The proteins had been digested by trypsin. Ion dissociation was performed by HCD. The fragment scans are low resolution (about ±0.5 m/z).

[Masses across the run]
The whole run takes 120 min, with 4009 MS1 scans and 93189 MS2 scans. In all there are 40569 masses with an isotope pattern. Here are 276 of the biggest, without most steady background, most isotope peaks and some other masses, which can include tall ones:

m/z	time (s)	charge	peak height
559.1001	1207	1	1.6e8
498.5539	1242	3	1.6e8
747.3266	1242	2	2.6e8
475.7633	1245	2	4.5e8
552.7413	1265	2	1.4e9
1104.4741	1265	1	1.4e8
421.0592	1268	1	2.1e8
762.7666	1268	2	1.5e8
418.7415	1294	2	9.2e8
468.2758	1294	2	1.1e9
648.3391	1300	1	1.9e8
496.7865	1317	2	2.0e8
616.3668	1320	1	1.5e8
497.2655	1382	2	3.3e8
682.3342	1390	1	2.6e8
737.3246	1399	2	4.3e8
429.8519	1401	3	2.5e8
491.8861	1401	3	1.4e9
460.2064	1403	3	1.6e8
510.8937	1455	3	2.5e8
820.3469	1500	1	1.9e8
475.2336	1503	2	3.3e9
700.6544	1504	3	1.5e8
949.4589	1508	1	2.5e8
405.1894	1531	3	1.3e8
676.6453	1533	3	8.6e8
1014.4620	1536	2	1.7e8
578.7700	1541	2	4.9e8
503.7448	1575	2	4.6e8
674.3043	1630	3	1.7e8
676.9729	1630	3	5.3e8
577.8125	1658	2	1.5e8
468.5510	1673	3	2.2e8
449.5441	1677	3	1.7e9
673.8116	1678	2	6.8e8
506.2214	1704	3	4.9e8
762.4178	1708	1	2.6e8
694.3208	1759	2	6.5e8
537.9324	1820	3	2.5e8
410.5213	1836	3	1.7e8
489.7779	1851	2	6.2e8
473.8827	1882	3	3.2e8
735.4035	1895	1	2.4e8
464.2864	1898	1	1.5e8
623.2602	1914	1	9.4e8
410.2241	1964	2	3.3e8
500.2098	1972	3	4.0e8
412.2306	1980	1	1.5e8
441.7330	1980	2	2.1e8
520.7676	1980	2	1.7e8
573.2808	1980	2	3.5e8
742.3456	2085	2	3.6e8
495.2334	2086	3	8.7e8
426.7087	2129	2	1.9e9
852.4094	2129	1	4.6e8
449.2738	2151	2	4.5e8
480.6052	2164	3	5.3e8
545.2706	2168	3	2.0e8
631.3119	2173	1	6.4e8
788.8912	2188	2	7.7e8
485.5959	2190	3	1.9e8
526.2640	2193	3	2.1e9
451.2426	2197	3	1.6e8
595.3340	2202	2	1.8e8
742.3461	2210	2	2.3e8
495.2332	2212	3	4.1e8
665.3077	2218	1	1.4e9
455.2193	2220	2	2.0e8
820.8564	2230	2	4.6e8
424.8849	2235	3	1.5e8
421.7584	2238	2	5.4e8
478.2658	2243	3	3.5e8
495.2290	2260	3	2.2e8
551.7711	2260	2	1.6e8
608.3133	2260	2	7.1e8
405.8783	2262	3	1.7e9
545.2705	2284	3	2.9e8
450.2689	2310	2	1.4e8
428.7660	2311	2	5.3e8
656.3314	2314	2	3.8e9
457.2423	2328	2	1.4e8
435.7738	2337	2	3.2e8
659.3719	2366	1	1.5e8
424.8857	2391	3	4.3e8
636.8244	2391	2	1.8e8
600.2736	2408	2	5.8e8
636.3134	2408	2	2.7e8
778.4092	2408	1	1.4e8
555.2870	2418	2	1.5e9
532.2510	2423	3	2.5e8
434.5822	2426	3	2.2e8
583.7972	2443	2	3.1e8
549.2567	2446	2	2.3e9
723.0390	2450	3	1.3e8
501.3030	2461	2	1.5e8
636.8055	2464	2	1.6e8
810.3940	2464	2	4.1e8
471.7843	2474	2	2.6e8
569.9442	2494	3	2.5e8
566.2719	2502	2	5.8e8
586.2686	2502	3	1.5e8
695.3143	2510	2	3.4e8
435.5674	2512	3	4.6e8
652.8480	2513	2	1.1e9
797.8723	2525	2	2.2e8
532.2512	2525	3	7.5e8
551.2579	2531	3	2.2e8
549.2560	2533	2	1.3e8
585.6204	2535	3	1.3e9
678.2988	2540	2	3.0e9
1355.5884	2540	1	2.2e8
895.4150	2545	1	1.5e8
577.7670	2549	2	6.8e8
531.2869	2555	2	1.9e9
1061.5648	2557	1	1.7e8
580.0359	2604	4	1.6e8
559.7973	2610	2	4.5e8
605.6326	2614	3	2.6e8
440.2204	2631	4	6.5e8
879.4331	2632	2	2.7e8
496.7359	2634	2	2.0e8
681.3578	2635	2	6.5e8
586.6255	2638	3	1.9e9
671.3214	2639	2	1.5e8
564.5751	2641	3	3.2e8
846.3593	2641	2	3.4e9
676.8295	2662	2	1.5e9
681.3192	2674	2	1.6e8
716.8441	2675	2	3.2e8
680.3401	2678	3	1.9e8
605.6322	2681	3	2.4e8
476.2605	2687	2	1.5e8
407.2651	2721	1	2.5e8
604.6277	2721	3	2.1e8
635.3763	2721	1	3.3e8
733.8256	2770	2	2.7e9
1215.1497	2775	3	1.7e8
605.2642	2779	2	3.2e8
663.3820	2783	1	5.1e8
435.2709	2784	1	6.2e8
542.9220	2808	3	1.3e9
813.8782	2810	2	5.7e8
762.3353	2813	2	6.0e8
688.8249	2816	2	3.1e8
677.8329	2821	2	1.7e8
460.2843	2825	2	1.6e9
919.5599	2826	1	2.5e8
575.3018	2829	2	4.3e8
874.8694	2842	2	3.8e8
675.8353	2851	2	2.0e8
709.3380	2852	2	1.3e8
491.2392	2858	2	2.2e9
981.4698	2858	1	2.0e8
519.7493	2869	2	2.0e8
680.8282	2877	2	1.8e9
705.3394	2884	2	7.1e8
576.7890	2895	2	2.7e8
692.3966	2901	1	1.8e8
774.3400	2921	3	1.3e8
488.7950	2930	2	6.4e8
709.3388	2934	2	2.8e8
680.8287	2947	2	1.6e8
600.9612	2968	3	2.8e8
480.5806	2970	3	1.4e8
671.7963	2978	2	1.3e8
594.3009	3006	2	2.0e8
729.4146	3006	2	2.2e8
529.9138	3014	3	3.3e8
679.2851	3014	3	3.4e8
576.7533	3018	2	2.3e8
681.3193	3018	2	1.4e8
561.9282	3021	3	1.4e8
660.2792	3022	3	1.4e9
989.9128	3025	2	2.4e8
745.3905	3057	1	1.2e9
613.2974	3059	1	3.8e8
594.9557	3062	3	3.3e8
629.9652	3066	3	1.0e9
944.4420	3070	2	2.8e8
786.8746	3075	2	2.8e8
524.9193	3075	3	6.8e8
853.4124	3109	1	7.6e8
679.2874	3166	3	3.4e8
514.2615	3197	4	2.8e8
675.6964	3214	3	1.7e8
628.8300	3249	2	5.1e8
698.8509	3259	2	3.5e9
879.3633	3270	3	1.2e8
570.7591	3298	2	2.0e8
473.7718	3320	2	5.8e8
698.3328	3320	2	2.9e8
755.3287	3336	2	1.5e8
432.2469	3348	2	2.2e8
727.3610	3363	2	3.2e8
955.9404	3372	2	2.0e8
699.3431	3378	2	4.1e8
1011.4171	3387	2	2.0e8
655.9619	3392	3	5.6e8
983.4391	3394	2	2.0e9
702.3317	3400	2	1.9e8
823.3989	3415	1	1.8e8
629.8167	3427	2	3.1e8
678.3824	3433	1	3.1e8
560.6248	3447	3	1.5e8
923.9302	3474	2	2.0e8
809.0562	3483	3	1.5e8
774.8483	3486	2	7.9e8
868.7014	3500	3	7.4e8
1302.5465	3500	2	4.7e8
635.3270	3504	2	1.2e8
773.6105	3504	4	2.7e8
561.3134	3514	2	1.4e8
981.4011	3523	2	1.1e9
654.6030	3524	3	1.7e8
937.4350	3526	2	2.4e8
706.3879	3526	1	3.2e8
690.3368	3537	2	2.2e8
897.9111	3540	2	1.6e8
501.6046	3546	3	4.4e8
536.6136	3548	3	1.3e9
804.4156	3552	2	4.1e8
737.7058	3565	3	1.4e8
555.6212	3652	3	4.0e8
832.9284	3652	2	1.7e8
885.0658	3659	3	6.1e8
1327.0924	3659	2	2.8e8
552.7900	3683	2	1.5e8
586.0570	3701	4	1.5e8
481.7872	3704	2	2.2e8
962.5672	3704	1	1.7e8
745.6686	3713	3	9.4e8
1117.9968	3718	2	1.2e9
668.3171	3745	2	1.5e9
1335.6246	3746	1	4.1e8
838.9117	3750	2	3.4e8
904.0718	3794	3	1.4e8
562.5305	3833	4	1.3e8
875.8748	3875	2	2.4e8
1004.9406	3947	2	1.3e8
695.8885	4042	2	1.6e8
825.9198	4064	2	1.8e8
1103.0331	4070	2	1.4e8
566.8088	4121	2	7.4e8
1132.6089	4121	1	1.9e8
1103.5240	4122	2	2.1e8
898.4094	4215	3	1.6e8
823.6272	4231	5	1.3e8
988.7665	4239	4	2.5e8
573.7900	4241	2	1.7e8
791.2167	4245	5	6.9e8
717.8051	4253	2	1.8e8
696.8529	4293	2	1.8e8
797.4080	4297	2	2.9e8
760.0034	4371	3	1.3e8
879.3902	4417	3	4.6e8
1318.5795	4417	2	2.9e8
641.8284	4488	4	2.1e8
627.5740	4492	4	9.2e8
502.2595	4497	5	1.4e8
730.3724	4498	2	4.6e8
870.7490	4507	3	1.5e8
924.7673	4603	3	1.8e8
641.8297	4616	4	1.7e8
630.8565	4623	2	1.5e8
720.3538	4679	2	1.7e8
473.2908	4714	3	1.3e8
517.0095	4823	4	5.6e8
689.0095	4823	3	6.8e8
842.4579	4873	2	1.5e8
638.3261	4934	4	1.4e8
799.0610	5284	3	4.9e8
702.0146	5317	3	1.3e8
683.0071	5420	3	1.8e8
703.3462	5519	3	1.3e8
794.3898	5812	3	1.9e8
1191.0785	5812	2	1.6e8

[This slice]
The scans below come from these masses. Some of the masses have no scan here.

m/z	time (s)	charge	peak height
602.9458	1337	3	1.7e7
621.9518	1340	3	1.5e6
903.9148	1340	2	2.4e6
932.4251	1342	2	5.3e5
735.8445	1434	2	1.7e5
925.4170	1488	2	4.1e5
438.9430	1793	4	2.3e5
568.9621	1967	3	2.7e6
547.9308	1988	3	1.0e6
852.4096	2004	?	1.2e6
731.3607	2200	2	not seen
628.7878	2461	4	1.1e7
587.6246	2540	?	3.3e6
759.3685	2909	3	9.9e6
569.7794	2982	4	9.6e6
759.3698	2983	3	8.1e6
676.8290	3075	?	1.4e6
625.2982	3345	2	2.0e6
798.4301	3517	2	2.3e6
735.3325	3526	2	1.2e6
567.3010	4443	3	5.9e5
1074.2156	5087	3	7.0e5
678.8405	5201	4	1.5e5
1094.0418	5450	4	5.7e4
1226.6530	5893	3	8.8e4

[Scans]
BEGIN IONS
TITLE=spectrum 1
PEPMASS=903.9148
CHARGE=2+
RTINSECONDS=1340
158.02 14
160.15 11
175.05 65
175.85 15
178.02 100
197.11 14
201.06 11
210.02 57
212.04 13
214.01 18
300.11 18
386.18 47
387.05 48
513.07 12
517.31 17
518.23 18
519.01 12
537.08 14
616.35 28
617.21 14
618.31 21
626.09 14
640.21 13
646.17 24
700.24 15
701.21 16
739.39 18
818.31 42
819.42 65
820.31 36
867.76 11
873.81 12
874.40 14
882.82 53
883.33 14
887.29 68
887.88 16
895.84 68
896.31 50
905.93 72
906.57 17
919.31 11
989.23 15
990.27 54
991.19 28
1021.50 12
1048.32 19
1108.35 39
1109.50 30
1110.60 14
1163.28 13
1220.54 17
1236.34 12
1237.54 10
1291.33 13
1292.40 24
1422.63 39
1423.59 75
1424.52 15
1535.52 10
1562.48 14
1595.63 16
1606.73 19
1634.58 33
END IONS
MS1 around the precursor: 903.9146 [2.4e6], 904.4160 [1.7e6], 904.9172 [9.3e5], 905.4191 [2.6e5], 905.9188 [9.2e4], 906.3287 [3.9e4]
Sequence: GRGDGQESSDTAETVAAR (prob. 0.99)
Fragment matches: y1 = 175.05, y5 = 517.31, y6 = 646.17, y8 = 818.31, y12 = 1236.34, b2 = 214.01, b4 = 386.18, b7 = 700.24, b9 = 874.40, b10 = 989.23, y1-NH3 = 158.02, y3-NH3 = 300.11, b2-NH3 = 197.11, parent-NH3 2+ = 895.84, y12 iso1 = 1237.54

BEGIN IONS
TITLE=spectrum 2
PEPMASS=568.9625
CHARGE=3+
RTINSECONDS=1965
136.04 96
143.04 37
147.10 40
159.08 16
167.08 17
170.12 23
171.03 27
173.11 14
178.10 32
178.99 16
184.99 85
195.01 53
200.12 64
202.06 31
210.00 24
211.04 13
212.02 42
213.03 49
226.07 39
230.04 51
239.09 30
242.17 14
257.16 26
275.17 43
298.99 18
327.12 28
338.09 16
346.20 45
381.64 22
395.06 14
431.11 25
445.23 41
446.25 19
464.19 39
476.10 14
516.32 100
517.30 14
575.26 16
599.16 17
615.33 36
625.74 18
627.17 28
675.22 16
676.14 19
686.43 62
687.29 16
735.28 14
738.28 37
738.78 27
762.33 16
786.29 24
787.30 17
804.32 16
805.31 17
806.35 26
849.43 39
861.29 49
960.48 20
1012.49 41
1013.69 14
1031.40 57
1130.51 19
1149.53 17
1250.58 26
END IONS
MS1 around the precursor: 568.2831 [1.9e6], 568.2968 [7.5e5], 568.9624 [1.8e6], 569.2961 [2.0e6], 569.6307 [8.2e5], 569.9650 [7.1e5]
Sequence: DNPQTHYYAVAVAKK (prob. 0.99)
Fragment matches: y1 = 147.10, y2 = 275.17, y3 = 346.20, y4 = 445.23, y5 = 516.32, y6 = 615.33, y7 = 686.43, y8 = 849.43, y9 = 1012.49, y10 = 1149.53, y10 2+ = 575.26, y11 = 1250.58, y11 2+ = 625.74, y13 2+ = 738.28, b2 = 230.04, b3 = 327.12, y2-H2O = 257.16, b2-H2O = 212.02, b2-NH3 = 213.03, b6-H2O = 675.22, b6-NH3 = 676.14, a2 = 202.06, imm(Y) = 136.04, y5 iso1 = 517.30, y7 iso1 = 687.29, y9 iso1 = 1013.69

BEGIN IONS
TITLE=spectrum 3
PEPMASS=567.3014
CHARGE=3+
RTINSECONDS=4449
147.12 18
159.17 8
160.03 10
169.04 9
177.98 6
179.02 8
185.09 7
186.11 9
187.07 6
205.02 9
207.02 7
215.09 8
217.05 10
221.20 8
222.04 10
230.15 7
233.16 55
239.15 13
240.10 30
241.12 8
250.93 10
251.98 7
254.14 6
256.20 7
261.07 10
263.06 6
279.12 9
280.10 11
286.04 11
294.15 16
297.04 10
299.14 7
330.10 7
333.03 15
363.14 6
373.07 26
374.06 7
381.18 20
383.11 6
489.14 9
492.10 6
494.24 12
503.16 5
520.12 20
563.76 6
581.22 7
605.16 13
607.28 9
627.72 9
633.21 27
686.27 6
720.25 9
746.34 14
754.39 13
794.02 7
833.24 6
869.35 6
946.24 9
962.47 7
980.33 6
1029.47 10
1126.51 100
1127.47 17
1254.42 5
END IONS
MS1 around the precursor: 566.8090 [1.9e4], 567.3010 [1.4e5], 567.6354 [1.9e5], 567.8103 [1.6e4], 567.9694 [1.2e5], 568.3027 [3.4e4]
Sequence: LFGQKPC[+57.0215]DFLLSFK (prob. 0.99)
Fragment matches: y1 = 147.12, y2 = 294.15, y3 = 381.18, y4 = 494.24, y5 = 607.28, y6 = 754.39, y7 = 869.35, y8 = 1029.47, y9 = 1126.51, y9 2+ = 563.76, y10 2+ = 627.72, y12 2+ = 720.25, y13 2+ = 794.02, b2 = 261.07, y3-H2O = 363.14, a2 = 233.16, y9 iso1 = 1127.47

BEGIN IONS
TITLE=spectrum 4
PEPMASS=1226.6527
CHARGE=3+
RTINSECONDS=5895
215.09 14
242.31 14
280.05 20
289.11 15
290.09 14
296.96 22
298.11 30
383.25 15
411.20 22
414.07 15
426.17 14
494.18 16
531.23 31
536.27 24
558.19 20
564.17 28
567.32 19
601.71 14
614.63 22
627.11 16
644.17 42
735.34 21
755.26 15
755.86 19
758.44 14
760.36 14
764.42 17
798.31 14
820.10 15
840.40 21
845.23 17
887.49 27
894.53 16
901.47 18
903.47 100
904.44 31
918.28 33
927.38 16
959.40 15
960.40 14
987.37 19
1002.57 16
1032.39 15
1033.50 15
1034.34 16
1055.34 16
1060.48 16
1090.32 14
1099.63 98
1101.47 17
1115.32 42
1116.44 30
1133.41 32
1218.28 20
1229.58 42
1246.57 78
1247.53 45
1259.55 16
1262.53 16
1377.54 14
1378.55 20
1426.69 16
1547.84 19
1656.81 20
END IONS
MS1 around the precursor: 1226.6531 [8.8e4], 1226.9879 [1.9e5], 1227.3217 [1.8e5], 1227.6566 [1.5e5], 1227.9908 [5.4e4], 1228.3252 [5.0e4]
Sequence: HYISC[+57.0215]SAVNTLPSIIFTINGINYPVPAQAYILK (prob. 0.90)
Fragment matches: y4 = 536.27, y6 = 735.34, y8 = 903.47, y9 = 1002.57, y10 = 1099.63, y11 = 1262.53, y16 2+ = 887.49, b3 = 414.07, b8 = 918.28, b9 = 1032.39, b10 = 1133.41, b10 2+ = 567.32, b11 = 1246.57, b15 = 1656.81, b11-NH3 = 1229.58, y8 iso1 = 904.44, b11 iso1 = 1247.53

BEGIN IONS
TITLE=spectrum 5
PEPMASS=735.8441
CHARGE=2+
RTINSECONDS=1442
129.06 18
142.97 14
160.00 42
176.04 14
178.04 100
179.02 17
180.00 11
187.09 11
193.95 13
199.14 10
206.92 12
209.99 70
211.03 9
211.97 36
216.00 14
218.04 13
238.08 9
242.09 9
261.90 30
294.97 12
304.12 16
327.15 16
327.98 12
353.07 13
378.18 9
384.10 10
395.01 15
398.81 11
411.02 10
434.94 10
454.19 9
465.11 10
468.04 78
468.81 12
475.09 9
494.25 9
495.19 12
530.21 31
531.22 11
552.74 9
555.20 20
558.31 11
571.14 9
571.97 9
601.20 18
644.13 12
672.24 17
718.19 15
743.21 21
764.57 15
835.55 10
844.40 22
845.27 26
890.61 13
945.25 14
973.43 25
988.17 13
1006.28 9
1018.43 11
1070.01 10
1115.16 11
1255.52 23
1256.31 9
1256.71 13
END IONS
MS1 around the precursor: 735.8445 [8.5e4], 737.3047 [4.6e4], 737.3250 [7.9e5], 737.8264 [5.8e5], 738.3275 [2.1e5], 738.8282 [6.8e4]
Sequence: SQGGPAETAAAPEER (prob. 0.90)
Fragment matches: y2 = 304.12, y4 = 530.21, y5 = 601.20, y6 = 672.24, y7 = 743.21, y8 = 844.40, y9 = 973.43, y13 = 1255.52, b2 = 216.00, y4 iso1 = 531.22

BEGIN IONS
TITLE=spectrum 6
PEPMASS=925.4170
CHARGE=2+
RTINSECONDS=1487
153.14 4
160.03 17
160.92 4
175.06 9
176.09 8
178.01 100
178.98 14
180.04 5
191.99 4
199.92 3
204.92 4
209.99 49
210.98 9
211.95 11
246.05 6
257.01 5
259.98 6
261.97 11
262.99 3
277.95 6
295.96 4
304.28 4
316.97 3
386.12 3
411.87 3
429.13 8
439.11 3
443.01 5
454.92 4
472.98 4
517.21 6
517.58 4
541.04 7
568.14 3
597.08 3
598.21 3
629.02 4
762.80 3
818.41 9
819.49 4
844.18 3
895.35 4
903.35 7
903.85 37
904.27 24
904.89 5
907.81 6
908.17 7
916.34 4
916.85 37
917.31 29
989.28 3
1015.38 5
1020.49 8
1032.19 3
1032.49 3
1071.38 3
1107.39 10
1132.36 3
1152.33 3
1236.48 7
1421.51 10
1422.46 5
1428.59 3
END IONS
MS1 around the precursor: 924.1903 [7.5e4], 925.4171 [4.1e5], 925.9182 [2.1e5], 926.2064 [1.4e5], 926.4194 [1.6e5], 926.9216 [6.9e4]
Compared with scan 1, this peptide measures about 43.00 Da heavier. The peaks in common include that scan's y1, y5, y8 and y12. Shifted by that mass: scan 1's b2 to 257.01, b4 to 429.13, b9 to 917.31, b10 to 1032.49.
Sequence: [+43.0058]-GRGDGQESSDTAETVAAR (prob. 0.85); or anything else (prob. 0.15)
Fragment matches: y1 = 175.06, y2 = 246.05, y5 = 517.21, y8 = 818.41, y10 = 1020.49, y11 = 1107.39, y12 = 1236.48, y14 = 1421.51, b2 = 257.01, b4 = 429.13, b9 = 917.31, b10 = 1032.49, b6-NH3 = 597.08, b10-NH3 = 1015.38, parent-H2O 2+ = 916.85, y8 iso1 = 819.49, y14 iso1 = 1422.46

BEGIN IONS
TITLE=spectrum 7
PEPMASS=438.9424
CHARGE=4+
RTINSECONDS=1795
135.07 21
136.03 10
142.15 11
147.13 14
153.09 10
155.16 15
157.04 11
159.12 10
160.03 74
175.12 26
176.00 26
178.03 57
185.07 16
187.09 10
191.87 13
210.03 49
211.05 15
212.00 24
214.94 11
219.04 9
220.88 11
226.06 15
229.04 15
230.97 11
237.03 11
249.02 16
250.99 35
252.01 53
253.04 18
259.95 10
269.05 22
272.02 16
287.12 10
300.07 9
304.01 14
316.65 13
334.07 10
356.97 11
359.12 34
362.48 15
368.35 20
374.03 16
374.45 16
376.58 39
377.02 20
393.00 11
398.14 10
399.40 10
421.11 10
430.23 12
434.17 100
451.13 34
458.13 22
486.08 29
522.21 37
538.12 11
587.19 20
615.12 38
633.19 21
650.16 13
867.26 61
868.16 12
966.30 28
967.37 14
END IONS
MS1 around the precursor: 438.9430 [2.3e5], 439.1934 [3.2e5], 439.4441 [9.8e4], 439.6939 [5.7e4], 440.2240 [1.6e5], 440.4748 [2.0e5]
Sequence: C[+39.9949]RGEEHDVHQAFER (prob. 0.70); or anything else (prob. 0.30)
Fragment matches: y1 = 175.12, y2 = 304.01, y3 = 451.13, y3 2+ = 226.06, y4 = 522.21, y5 = 650.16, b2 = 300.07, b3 = 356.97, b4 = 486.08, b5 = 615.12, b6 2+ = 376.58, b7 = 867.26, b7 2+ = 434.17, b8 = 966.30, y1-H2O = 157.04, y5-NH3 = 633.19, a2 = 272.02, a4 = 458.13, a5 = 587.19, b7 iso1 = 868.16, b8 iso1 = 967.37

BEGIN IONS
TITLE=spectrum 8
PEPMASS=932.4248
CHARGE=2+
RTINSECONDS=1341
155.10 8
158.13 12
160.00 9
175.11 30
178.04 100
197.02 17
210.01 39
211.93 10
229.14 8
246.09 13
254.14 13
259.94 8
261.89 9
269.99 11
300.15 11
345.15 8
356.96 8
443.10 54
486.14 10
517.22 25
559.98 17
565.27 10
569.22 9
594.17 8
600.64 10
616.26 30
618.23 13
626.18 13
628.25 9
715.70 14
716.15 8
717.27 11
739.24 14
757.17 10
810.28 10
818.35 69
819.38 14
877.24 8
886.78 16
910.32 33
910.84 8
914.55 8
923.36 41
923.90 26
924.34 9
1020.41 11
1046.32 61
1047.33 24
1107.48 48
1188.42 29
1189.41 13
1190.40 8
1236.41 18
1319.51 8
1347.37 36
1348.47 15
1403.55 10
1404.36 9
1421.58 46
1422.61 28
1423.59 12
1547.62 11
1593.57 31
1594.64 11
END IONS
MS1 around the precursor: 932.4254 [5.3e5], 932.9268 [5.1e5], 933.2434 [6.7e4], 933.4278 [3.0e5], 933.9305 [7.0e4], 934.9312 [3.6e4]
Against scan 1, this peptide measures about 57.02 Da heavier. Shared peaks include that scan's y1, y5, y8 and y12. Shifted by that mass: that scan's b4 to 443.10, b7 to 757.17, b10 to 1046.32.
Sequence: [+57.0215]-GRGDGQESSDTAETVAAR (prob. 0.70); or anything else (prob. 0.30)
Fragment matches: y1 = 175.11, y2 = 246.09, y5 = 517.22, y7 = 717.27, y8 = 818.35, y10 = 1020.41, y11 = 1107.48, y12 = 1236.41, y14 = 1421.58, y16 = 1593.57, b4 = 443.10, b7 = 757.17, b10 = 1046.32, b13 = 1347.37, b15 = 1547.62, y2-NH3 = 229.14, y14-H2O = 1403.55, b2-NH3 = 254.14, b7-H2O = 739.24, a13 = 1319.51, a3 or y3-NH3 = 300.15, b6 or y6-H2O = 628.25, parent-H2O 2+ = 923.36, y8 iso1 = 819.38, b10 iso1 = 1047.33, b13 iso1 = 1348.47, y14-H2O iso1 = 1404.36, y14 iso1 = 1422.61, y16 iso1 = 1594.64

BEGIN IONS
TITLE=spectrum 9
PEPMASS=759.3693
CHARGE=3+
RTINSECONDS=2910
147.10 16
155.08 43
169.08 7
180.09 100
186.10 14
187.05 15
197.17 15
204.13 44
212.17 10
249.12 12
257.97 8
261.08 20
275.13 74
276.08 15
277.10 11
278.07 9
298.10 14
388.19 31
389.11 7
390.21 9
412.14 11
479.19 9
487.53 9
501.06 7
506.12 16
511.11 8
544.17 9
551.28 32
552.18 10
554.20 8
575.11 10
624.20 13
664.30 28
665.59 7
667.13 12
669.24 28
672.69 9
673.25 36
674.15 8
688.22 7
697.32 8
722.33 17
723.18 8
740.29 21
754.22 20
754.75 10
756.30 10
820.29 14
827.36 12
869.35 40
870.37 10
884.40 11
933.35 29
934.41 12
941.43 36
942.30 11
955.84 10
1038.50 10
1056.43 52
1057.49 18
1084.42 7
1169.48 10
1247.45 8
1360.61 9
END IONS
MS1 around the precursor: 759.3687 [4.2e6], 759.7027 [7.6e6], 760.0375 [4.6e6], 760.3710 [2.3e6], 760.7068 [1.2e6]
Sequence: IM[+15.9949]KGEADAM[+57.0215]SLDGGYLYIAGK (prob. 0.60); or IM[+15.9949]KGEAD[+57.0215]AMSLDGGYLYIAGK (prob. 0.05); or anything else (prob. 0.35)
The site of the modification is ambiguous.
Fragment matches (first sequence): y1 = 147.10, y2 = 204.13, y3 = 275.13, y4 = 388.19, y5 = 551.28, y6 = 664.30, y7 = 827.36, y8 = 884.40, y9 = 941.43, y10 = 1056.43, y11 = 1169.48, y19 3+ = 672.69, b2 = 261.08, b5 = 575.11, b9 2+ = 511.11, b10 2+ = 554.20, y2-H2O = 186.10, y2-NH3 = 187.05, y3-NH3 = 257.97, y10-H2O = 1038.50, y5 iso1 = 552.18, y9 iso1 = 942.30, y10 iso1 = 1057.49

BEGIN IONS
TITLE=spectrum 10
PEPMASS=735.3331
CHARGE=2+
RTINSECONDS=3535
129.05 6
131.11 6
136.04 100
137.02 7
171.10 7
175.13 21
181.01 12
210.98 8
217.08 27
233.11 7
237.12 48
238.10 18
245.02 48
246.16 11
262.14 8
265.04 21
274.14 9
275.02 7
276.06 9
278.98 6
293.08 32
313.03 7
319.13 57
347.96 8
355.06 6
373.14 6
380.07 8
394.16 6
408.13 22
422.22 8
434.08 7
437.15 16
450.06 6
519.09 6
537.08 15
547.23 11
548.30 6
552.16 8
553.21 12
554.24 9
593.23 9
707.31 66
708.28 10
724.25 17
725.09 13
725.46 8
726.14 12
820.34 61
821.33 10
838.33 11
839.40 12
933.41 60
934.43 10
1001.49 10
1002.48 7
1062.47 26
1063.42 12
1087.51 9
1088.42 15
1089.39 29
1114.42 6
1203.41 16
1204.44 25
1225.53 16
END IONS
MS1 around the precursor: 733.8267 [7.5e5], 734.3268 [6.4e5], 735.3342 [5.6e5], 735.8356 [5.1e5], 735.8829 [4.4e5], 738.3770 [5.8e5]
Sequence: DEYELLC[+57.0215]LDGSR (prob. 0.99)
Fragment matches: y1 = 175.13, y2 = 262.14, y3 = 319.13, y4 = 434.08, y5 = 547.23, y6 = 707.31, y7 = 820.34, y8 = 933.41, y9 = 1062.47, y10 = 1225.53, b2 = 245.02, b3 = 408.13, b4 = 537.08, b4-H2O = 519.09, a2 = 217.08, a3 = 380.07, imm(Y) = 136.04, y6 iso1 = 708.28, y7 iso1 = 821.33, y8 iso1 = 934.43, y9 iso1 = 1063.42

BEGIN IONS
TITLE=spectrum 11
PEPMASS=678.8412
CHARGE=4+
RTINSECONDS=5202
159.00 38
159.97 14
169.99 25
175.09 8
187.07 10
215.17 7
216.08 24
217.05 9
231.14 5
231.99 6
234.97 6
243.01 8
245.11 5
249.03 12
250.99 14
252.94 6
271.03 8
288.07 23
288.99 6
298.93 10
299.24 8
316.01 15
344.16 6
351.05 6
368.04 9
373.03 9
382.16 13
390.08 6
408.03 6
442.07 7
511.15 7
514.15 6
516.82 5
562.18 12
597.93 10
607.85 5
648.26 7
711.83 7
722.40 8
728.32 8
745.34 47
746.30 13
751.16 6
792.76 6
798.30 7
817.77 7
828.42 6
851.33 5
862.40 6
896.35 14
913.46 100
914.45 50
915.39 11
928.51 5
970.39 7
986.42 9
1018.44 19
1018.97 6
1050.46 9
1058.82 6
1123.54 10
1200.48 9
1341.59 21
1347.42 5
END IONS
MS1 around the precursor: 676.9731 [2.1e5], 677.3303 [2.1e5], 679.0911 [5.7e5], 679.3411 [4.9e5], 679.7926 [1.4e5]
Sequence: WEFTIPFHEALSGFHPAPLC[+57.0215]SIR (prob. 0.99)
Fragment matches: y1 = 175.09, y5 = 648.26, y6 = 745.34, y8 = 913.46, y9 = 1050.46, y12 = 1341.59, y16 3+ = 597.93, y17 2+ = 970.39, y18 2+ = 1018.44, b2 = 316.01, y2-NH3 = 271.03, y7-H2O = 798.30, y2 or a2 = 288.07, y16 2+ or y8-NH3 = 896.35, imm(W) = 159.00, y6 iso1 = 746.30, y8 iso1 = 914.45

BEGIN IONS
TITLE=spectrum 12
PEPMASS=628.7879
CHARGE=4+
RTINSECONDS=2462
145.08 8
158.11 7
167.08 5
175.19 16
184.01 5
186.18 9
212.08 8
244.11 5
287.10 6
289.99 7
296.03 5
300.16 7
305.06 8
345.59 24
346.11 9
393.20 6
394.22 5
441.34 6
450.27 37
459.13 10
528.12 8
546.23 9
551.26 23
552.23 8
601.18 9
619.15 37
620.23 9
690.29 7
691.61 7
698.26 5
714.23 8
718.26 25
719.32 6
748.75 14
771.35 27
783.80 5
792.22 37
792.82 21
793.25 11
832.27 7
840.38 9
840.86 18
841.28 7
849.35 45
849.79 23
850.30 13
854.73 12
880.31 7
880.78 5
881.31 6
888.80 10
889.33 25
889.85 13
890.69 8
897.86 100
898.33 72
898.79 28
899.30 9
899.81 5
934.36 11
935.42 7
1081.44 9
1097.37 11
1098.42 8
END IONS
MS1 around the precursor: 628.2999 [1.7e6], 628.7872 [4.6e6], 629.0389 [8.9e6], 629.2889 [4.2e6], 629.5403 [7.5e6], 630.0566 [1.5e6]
Sequence: GSGKEC[+57.0215]VPNSNERYYGYTGAFR (prob. 0.99)
Fragment matches: y1 = 175.19, y3 = 393.20, y4 = 450.27, y5 = 551.26, y6 = 714.23, y7 = 771.35, y8 = 934.36, y9 = 1097.37, y12 2+ = 748.75, y13 2+ = 792.22, y14 2+ = 849.35, y15 2+ = 897.86, b2 = 145.08, b5 = 459.13, b6 = 619.15, b7 = 718.26, y1-NH3 = 158.11, y2-NH3 = 305.06, y14-H2O 2+ = 840.38, b3-H2O = 184.01, b6-H2O = 601.18, a7 = 690.29, y15-NH3 2+ or y15-H2O 2+ = 889.33, y5 iso1 = 552.23, b6 iso1 = 620.23, b7 iso1 = 719.32, y8 iso1 = 935.42, y9 iso1 = 1098.42

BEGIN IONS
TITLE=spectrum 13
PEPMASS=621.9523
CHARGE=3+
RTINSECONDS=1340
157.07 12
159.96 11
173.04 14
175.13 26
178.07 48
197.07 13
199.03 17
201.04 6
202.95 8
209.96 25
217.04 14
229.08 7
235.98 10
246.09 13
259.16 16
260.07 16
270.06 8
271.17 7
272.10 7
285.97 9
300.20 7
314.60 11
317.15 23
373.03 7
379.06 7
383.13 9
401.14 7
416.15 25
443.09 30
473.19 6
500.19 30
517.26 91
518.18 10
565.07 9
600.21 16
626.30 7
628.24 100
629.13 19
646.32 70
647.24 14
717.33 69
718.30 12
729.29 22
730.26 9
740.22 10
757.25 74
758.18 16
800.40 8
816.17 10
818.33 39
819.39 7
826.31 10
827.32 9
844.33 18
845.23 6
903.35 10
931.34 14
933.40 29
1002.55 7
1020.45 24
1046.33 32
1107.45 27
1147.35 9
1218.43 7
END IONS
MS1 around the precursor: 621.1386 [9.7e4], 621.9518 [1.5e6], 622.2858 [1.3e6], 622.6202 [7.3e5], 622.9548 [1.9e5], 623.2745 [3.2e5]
Sequence: unknown

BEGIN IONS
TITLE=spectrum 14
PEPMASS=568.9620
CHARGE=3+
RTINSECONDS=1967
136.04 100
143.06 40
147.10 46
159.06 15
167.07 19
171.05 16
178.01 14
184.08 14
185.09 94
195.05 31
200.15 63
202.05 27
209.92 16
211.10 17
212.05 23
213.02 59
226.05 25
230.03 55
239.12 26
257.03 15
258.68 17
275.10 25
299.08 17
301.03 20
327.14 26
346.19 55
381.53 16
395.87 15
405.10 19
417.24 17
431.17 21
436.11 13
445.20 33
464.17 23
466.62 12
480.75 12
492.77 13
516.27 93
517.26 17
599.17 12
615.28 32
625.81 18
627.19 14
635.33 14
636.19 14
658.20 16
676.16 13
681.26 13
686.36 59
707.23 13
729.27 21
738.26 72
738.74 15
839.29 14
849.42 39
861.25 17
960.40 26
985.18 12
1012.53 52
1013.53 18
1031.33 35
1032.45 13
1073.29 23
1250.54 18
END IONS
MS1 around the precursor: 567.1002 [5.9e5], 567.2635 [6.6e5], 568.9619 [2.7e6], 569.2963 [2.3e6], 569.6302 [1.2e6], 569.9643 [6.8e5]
The same precursor as scan 2 and at about the same time. Recurring here: scan 2's y5, y6, y7, y8, y9, y11, y11 2+ and y13 2+.
Sequence: DNPQTHYYAVAVAKK (prob. 0.99)
Fragment matches: y1 = 147.10, y2 = 275.10, y3 = 346.19, y4 = 445.20, y5 = 516.27, y5 2+ = 258.68, y6 = 615.28, y7 = 686.36, y8 = 849.42, y9 = 1012.53, y11 = 1250.54, y11 2+ = 625.81, y13 2+ = 738.26, y13 3+ = 492.77, b2 = 230.03, b3 = 327.14, y13-H2O 2+ = 729.27, b2-H2O = 212.05, b2-NH3 = 213.02, b6-NH3 = 676.16, b7-NH3 = 839.29, a2 = 202.05, a3 = 299.08, imm(Y) = 136.04, y5 iso1 = 517.26, y9 iso1 = 1013.53

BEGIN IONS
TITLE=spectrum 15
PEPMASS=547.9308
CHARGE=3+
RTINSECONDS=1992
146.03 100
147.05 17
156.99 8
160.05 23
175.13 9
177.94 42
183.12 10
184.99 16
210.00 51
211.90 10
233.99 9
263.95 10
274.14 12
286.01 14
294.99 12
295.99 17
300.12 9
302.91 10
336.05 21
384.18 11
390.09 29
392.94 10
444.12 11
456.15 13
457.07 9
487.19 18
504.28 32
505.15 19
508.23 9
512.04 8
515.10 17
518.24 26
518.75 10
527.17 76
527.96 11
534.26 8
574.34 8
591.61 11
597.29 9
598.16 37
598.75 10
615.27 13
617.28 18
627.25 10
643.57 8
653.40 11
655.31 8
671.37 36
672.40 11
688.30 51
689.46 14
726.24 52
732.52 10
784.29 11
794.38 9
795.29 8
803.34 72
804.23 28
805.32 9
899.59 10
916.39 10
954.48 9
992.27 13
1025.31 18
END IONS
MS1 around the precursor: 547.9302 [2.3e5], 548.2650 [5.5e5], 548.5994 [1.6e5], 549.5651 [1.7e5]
Sequence: HGTC[+57.0215]AAQLDALNSQR (prob. 0.99)
Fragment matches: y1 = 175.13, y3 = 390.09, y4 = 504.28, y5 = 617.28, y6 = 688.30, y7 = 803.34, y8 = 916.39, b3 = 295.99, b4 = 456.15, b5 = 527.17, b6 = 598.16, b7 = 726.24, b10 = 1025.31, b12 2+ = 627.25, y4-NH3 = 487.19, y6 iso1 = 689.46, y7 iso1 = 804.23

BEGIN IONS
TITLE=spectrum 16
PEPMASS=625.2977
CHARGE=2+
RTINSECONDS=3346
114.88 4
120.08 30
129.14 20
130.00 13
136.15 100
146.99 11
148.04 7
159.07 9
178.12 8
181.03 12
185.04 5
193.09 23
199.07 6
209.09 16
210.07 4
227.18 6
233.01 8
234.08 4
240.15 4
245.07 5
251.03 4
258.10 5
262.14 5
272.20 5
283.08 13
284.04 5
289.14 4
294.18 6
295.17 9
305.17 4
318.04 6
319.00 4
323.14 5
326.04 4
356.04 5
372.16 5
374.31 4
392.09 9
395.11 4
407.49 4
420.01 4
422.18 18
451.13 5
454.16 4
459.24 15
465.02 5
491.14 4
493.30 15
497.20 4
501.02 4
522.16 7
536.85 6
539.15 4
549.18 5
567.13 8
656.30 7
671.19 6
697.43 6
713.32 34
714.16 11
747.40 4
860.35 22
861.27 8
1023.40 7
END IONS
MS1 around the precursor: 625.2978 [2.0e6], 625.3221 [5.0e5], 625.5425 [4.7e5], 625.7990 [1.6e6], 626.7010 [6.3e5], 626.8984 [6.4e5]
Sequence: EPYFGYAGAFK (prob. 0.99)
Fragment matches: y1 = 146.99, y2 = 294.18, y4 = 422.18, y5 = 493.30, y6 = 656.30, y7 = 713.32, y8 = 860.35, y9 = 1023.40, b2 = 227.18, y1-H2O = 129.14, b2-H2O = 209.09, b3-H2O = 372.16, a2 = 199.07, imm(F) = 120.08, imm(Y) = 136.15, y7 iso1 = 714.16, y8 iso1 = 861.27

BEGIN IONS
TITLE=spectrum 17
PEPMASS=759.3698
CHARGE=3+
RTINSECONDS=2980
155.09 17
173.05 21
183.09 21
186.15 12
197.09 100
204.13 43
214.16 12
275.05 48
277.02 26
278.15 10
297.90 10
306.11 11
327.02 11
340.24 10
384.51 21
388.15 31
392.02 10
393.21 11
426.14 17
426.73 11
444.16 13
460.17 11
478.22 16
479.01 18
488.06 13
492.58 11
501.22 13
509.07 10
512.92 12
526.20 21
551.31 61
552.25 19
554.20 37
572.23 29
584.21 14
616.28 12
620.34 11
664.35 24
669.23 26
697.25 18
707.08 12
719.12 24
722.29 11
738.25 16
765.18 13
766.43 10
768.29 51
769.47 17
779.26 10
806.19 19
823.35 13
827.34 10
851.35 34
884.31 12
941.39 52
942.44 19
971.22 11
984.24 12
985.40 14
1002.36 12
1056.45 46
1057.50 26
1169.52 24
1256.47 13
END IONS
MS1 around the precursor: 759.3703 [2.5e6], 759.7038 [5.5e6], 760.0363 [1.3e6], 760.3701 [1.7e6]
Sequence: IM[+15.9949]KGEADAM[+57.0215]SLDGGYLYIAGK (prob. 0.35); or IMKGEAD[+57.0215]AM[+15.9949]SLDGGYLYIAGK (prob. 0.15); or IM[+15.9949]KGEAD[+57.0215]AMSLDGGYLYIAGK (prob. 0.05); or IM[+15.9949]KGE[+57.0215]ADAMSLDGGYLYIAGK (prob. 0.05); or anything else (prob. 0.40)
The site of the modification is ambiguous.
Fragment matches (first sequence): y2 = 204.13, y3 = 275.05, y4 = 388.15, y5 = 551.31, y6 = 664.35, y7 = 827.34, y8 = 884.31, y9 = 941.39, y10 = 1056.45, y11 = 1169.52, y12 = 1256.47, y16 2+ = 851.35, b10 2+ = 554.20, b13 2+ = 697.25, b9-H2O = 1002.36, y5 iso1 = 552.25, y9 iso1 = 942.44, y10 iso1 = 1057.50

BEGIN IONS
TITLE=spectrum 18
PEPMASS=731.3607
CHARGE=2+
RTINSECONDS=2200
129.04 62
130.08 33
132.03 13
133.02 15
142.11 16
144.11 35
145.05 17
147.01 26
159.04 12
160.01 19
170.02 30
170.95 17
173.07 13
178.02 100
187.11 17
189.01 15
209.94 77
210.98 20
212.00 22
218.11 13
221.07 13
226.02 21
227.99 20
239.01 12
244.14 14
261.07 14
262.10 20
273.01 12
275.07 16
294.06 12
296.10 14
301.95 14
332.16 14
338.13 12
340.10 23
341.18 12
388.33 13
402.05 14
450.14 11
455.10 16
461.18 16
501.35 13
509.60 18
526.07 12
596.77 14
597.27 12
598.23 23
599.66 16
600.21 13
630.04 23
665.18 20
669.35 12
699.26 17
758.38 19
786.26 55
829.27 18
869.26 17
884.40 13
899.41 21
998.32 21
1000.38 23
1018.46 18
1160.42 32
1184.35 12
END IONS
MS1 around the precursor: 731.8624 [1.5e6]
Sequence: unknown

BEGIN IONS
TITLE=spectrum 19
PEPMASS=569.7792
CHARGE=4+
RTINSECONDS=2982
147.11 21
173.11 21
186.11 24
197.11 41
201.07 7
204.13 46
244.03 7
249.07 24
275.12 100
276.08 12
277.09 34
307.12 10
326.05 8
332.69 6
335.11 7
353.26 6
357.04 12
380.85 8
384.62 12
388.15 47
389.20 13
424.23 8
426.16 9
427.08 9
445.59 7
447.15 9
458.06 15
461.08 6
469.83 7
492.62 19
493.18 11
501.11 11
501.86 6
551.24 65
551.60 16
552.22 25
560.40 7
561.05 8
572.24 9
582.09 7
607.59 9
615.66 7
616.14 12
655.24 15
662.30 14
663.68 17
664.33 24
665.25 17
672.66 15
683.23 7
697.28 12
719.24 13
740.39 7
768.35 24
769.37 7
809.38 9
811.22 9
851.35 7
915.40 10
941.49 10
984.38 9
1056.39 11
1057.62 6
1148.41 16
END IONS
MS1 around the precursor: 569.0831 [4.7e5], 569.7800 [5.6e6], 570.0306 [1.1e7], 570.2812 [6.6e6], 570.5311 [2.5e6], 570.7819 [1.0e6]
Sequence: unknown

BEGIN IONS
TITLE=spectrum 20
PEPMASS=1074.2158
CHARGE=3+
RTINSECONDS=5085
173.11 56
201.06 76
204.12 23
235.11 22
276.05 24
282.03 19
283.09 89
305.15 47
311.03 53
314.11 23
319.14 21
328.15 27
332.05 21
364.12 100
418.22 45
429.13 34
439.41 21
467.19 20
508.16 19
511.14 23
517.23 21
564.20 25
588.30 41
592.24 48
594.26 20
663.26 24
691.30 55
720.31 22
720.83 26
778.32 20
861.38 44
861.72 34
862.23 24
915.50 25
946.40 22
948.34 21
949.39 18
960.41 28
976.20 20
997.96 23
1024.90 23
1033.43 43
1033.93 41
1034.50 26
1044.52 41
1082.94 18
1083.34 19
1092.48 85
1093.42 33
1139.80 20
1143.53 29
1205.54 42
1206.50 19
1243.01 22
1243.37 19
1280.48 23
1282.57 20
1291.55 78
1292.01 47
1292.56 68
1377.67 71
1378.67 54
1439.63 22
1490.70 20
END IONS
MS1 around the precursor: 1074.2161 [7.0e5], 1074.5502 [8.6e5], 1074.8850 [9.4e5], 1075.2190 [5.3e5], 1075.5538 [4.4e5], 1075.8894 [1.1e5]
Sequence: SIYFQPPSFYVSAQDLPHVENGGVAVLTGK (prob. 0.99)
Fragment matches: y2 = 204.12, y3 = 305.15, y4 = 418.22, y5 = 517.23, y6 = 588.30, y10 = 915.50, y11 = 1044.52, y12 = 1143.53, y14 = 1377.67, y15 = 1490.70, y19 2+ = 946.40, y24 2+ = 1243.01, y25 2+ = 1291.55, y25 3+ = 861.38, b2 = 201.06, b3 = 364.12, b4 = 511.14, y25-H2O 2+ = 1282.57, a2 = 173.11, y14 iso1 = 1378.67

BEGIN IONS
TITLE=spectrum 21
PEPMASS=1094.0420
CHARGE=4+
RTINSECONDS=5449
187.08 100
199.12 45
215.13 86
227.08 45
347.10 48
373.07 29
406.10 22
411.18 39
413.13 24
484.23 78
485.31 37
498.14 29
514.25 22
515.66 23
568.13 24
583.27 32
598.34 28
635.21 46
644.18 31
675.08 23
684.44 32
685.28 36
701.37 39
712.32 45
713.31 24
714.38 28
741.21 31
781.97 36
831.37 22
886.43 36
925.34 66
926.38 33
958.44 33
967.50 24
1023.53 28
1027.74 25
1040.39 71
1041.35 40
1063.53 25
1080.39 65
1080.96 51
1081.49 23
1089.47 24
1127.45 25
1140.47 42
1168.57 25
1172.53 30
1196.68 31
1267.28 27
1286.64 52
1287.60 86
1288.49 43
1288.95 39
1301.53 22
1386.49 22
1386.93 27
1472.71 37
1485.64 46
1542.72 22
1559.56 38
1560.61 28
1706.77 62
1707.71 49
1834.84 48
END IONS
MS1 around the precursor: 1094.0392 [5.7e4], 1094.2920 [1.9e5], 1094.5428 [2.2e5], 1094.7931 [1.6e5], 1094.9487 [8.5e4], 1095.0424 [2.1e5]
Sequence: TLTISGKPEVTC[+57.0215]VVVDVGQDDPEVQFSWFVDNVEVHTAR (prob. 0.99)
Fragment matches: y3 = 347.10, y4 = 484.23, y5 = 583.27, y6 = 712.32, y7 2+ = 406.10, y8 = 925.34, y9 = 1040.39, y11 = 1286.64, y12 = 1472.71, y13 = 1559.56, y14 = 1706.77, y15 = 1834.84, y16 2+ = 967.50, b2 = 215.13, b7 = 701.37, b10 2+ = 514.25, b11 = 1127.45, b12 = 1287.60, y13-NH3 = 1542.72, b4-H2O = 411.18, b5-H2O = 498.14, a2 = 187.08, y9-NH3 or y27-H2O 3+ = 1023.53, parent-H2O 4+ = 1089.47, y6 iso1 = 713.31, y8 iso1 = 926.38, y9 iso1 = 1041.35, b12 iso1 = 1288.49, y13 iso1 = 1560.61, y14 iso1 = 1707.71

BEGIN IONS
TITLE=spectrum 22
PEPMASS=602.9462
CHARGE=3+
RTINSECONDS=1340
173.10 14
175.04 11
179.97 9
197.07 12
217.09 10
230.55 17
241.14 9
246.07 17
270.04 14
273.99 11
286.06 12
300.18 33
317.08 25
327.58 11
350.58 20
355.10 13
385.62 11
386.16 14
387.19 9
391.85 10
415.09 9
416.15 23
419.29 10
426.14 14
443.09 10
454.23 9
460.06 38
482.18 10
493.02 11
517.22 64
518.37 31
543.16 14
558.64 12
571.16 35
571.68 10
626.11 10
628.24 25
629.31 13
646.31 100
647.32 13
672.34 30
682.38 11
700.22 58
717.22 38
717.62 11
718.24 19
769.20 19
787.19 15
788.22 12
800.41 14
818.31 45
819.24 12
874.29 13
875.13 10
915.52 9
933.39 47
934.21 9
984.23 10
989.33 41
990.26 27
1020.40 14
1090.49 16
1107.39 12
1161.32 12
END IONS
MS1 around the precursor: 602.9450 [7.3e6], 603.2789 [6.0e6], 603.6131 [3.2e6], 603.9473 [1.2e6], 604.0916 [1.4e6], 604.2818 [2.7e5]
Same neutral mass as scan 1, in a different charge state and at about the same time. The peaks in common include scan 1's b4, b7, b9, b10, y1, y5, y6 and y8.
Sequence: GRGDGQESSDTAETVAAR (prob. 0.99)
Fragment matches: y1 = 175.04, y2 = 246.07, y3 = 317.08, y4 = 416.15, y5 = 517.22, y6 = 646.31, y7 = 717.22, y8 = 818.31, y9 = 933.39, y10 = 1020.40, y11 = 1107.39, b4 = 386.16, b5 = 443.09, b6 = 571.16, b6 2+ = 286.06, b7 = 700.22, b7 2+ = 350.58, b8 = 787.19, b9 = 874.29, b10 = 989.33, b12 = 1161.32, y6-H2O = 628.24, a5 = 415.09, a6 = 543.16, b8-H2O or y15 2+ = 769.20, b11 or y11-NH3 = 1090.49, y6-H2O iso1 = 629.31, y6 iso1 = 647.32, y8 iso1 = 819.24, y9 iso1 = 934.21, b10 iso1 = 990.26

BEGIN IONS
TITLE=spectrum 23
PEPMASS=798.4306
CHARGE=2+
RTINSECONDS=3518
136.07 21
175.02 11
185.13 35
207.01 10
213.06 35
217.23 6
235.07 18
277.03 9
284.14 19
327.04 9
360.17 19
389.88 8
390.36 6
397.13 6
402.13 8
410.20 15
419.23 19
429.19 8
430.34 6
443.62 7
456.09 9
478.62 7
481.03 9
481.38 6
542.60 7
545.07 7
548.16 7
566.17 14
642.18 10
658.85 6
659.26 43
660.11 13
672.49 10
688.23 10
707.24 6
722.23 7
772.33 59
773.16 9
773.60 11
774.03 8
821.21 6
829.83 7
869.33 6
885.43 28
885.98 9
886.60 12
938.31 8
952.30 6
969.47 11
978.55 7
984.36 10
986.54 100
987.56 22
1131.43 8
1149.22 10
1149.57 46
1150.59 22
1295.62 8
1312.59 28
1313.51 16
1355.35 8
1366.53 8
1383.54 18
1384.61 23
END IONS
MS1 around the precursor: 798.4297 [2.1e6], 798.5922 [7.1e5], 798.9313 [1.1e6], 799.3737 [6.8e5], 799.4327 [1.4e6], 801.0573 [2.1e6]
Sequence: LVAYYTLINANGQR (prob. 0.99)
Fragment matches: y1 = 175.02, y3 = 360.17, y5 = 545.07, y6 = 659.26, y7 = 772.33, y8 = 885.43, y9 = 986.54, y10 = 1149.57, y11 = 1312.59, y12 = 1383.54, b2 = 213.06, b3 = 284.14, y4-H2O = 456.09, y6-NH3 = 642.18, y9-NH3 = 969.47, y11-NH3 = 1295.62, y12-NH3 = 1366.53, b4-H2O = 429.19, a2 = 185.13, a4 = 419.23, imm(Y) = 136.07, y6 iso1 = 660.11, y7 iso1 = 773.16, y9 iso1 = 987.56, y10 iso1 = 1150.59, y11 iso1 = 1313.51

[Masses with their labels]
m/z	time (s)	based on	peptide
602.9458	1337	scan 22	GRGDGQESSDTAETVAAR
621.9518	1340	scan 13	not assigned
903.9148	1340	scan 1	GRGDGQESSDTAETVAAR
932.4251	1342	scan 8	[+57.0215]-GRGDGQESSDTAETVAAR (uncertain)
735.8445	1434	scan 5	SQGGPAETAAAPEER
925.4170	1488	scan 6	[+43.0058]-GRGDGQESSDTAETVAAR
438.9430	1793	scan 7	C[+39.9949]RGEEHDVHQAFER (uncertain)
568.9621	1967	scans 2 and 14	DNPQTHYYAVAVAKK
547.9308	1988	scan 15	HGTC[+57.0215]AAQLDALNSQR
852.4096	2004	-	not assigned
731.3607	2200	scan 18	not assigned
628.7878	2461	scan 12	GSGKEC[+57.0215]VPNSNERYYGYTGAFR
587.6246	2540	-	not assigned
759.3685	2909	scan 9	IM[+15.9949]KGEADAM[+57.0215]SLDGGYLYIAGK (uncertain)
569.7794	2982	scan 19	not assigned
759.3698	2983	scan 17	IM[+15.9949]KGEADAM[+57.0215]SLDGGYLYIAGK (only a guess)
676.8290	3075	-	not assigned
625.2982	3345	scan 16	EPYFGYAGAFK
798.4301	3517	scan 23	LVAYYTLINANGQR
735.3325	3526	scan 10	DEYELLC[+57.0215]LDGSR
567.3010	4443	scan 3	LFGQKPC[+57.0215]DFLLSFK
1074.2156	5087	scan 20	SIYFQPPSFYVSAQDLPHVENGGVAVLTGK
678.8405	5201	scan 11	WEFTIPFHEALSGFHPAPLC[+57.0215]SIR
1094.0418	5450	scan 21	TLTISGKPEVTC[+57.0215]VVVDVGQDDPEVQFSWFVDNVEVHTAR
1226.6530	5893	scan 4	HYISC[+57.0215]SAVNTLPSIIFTINGINYPVPAQAYILK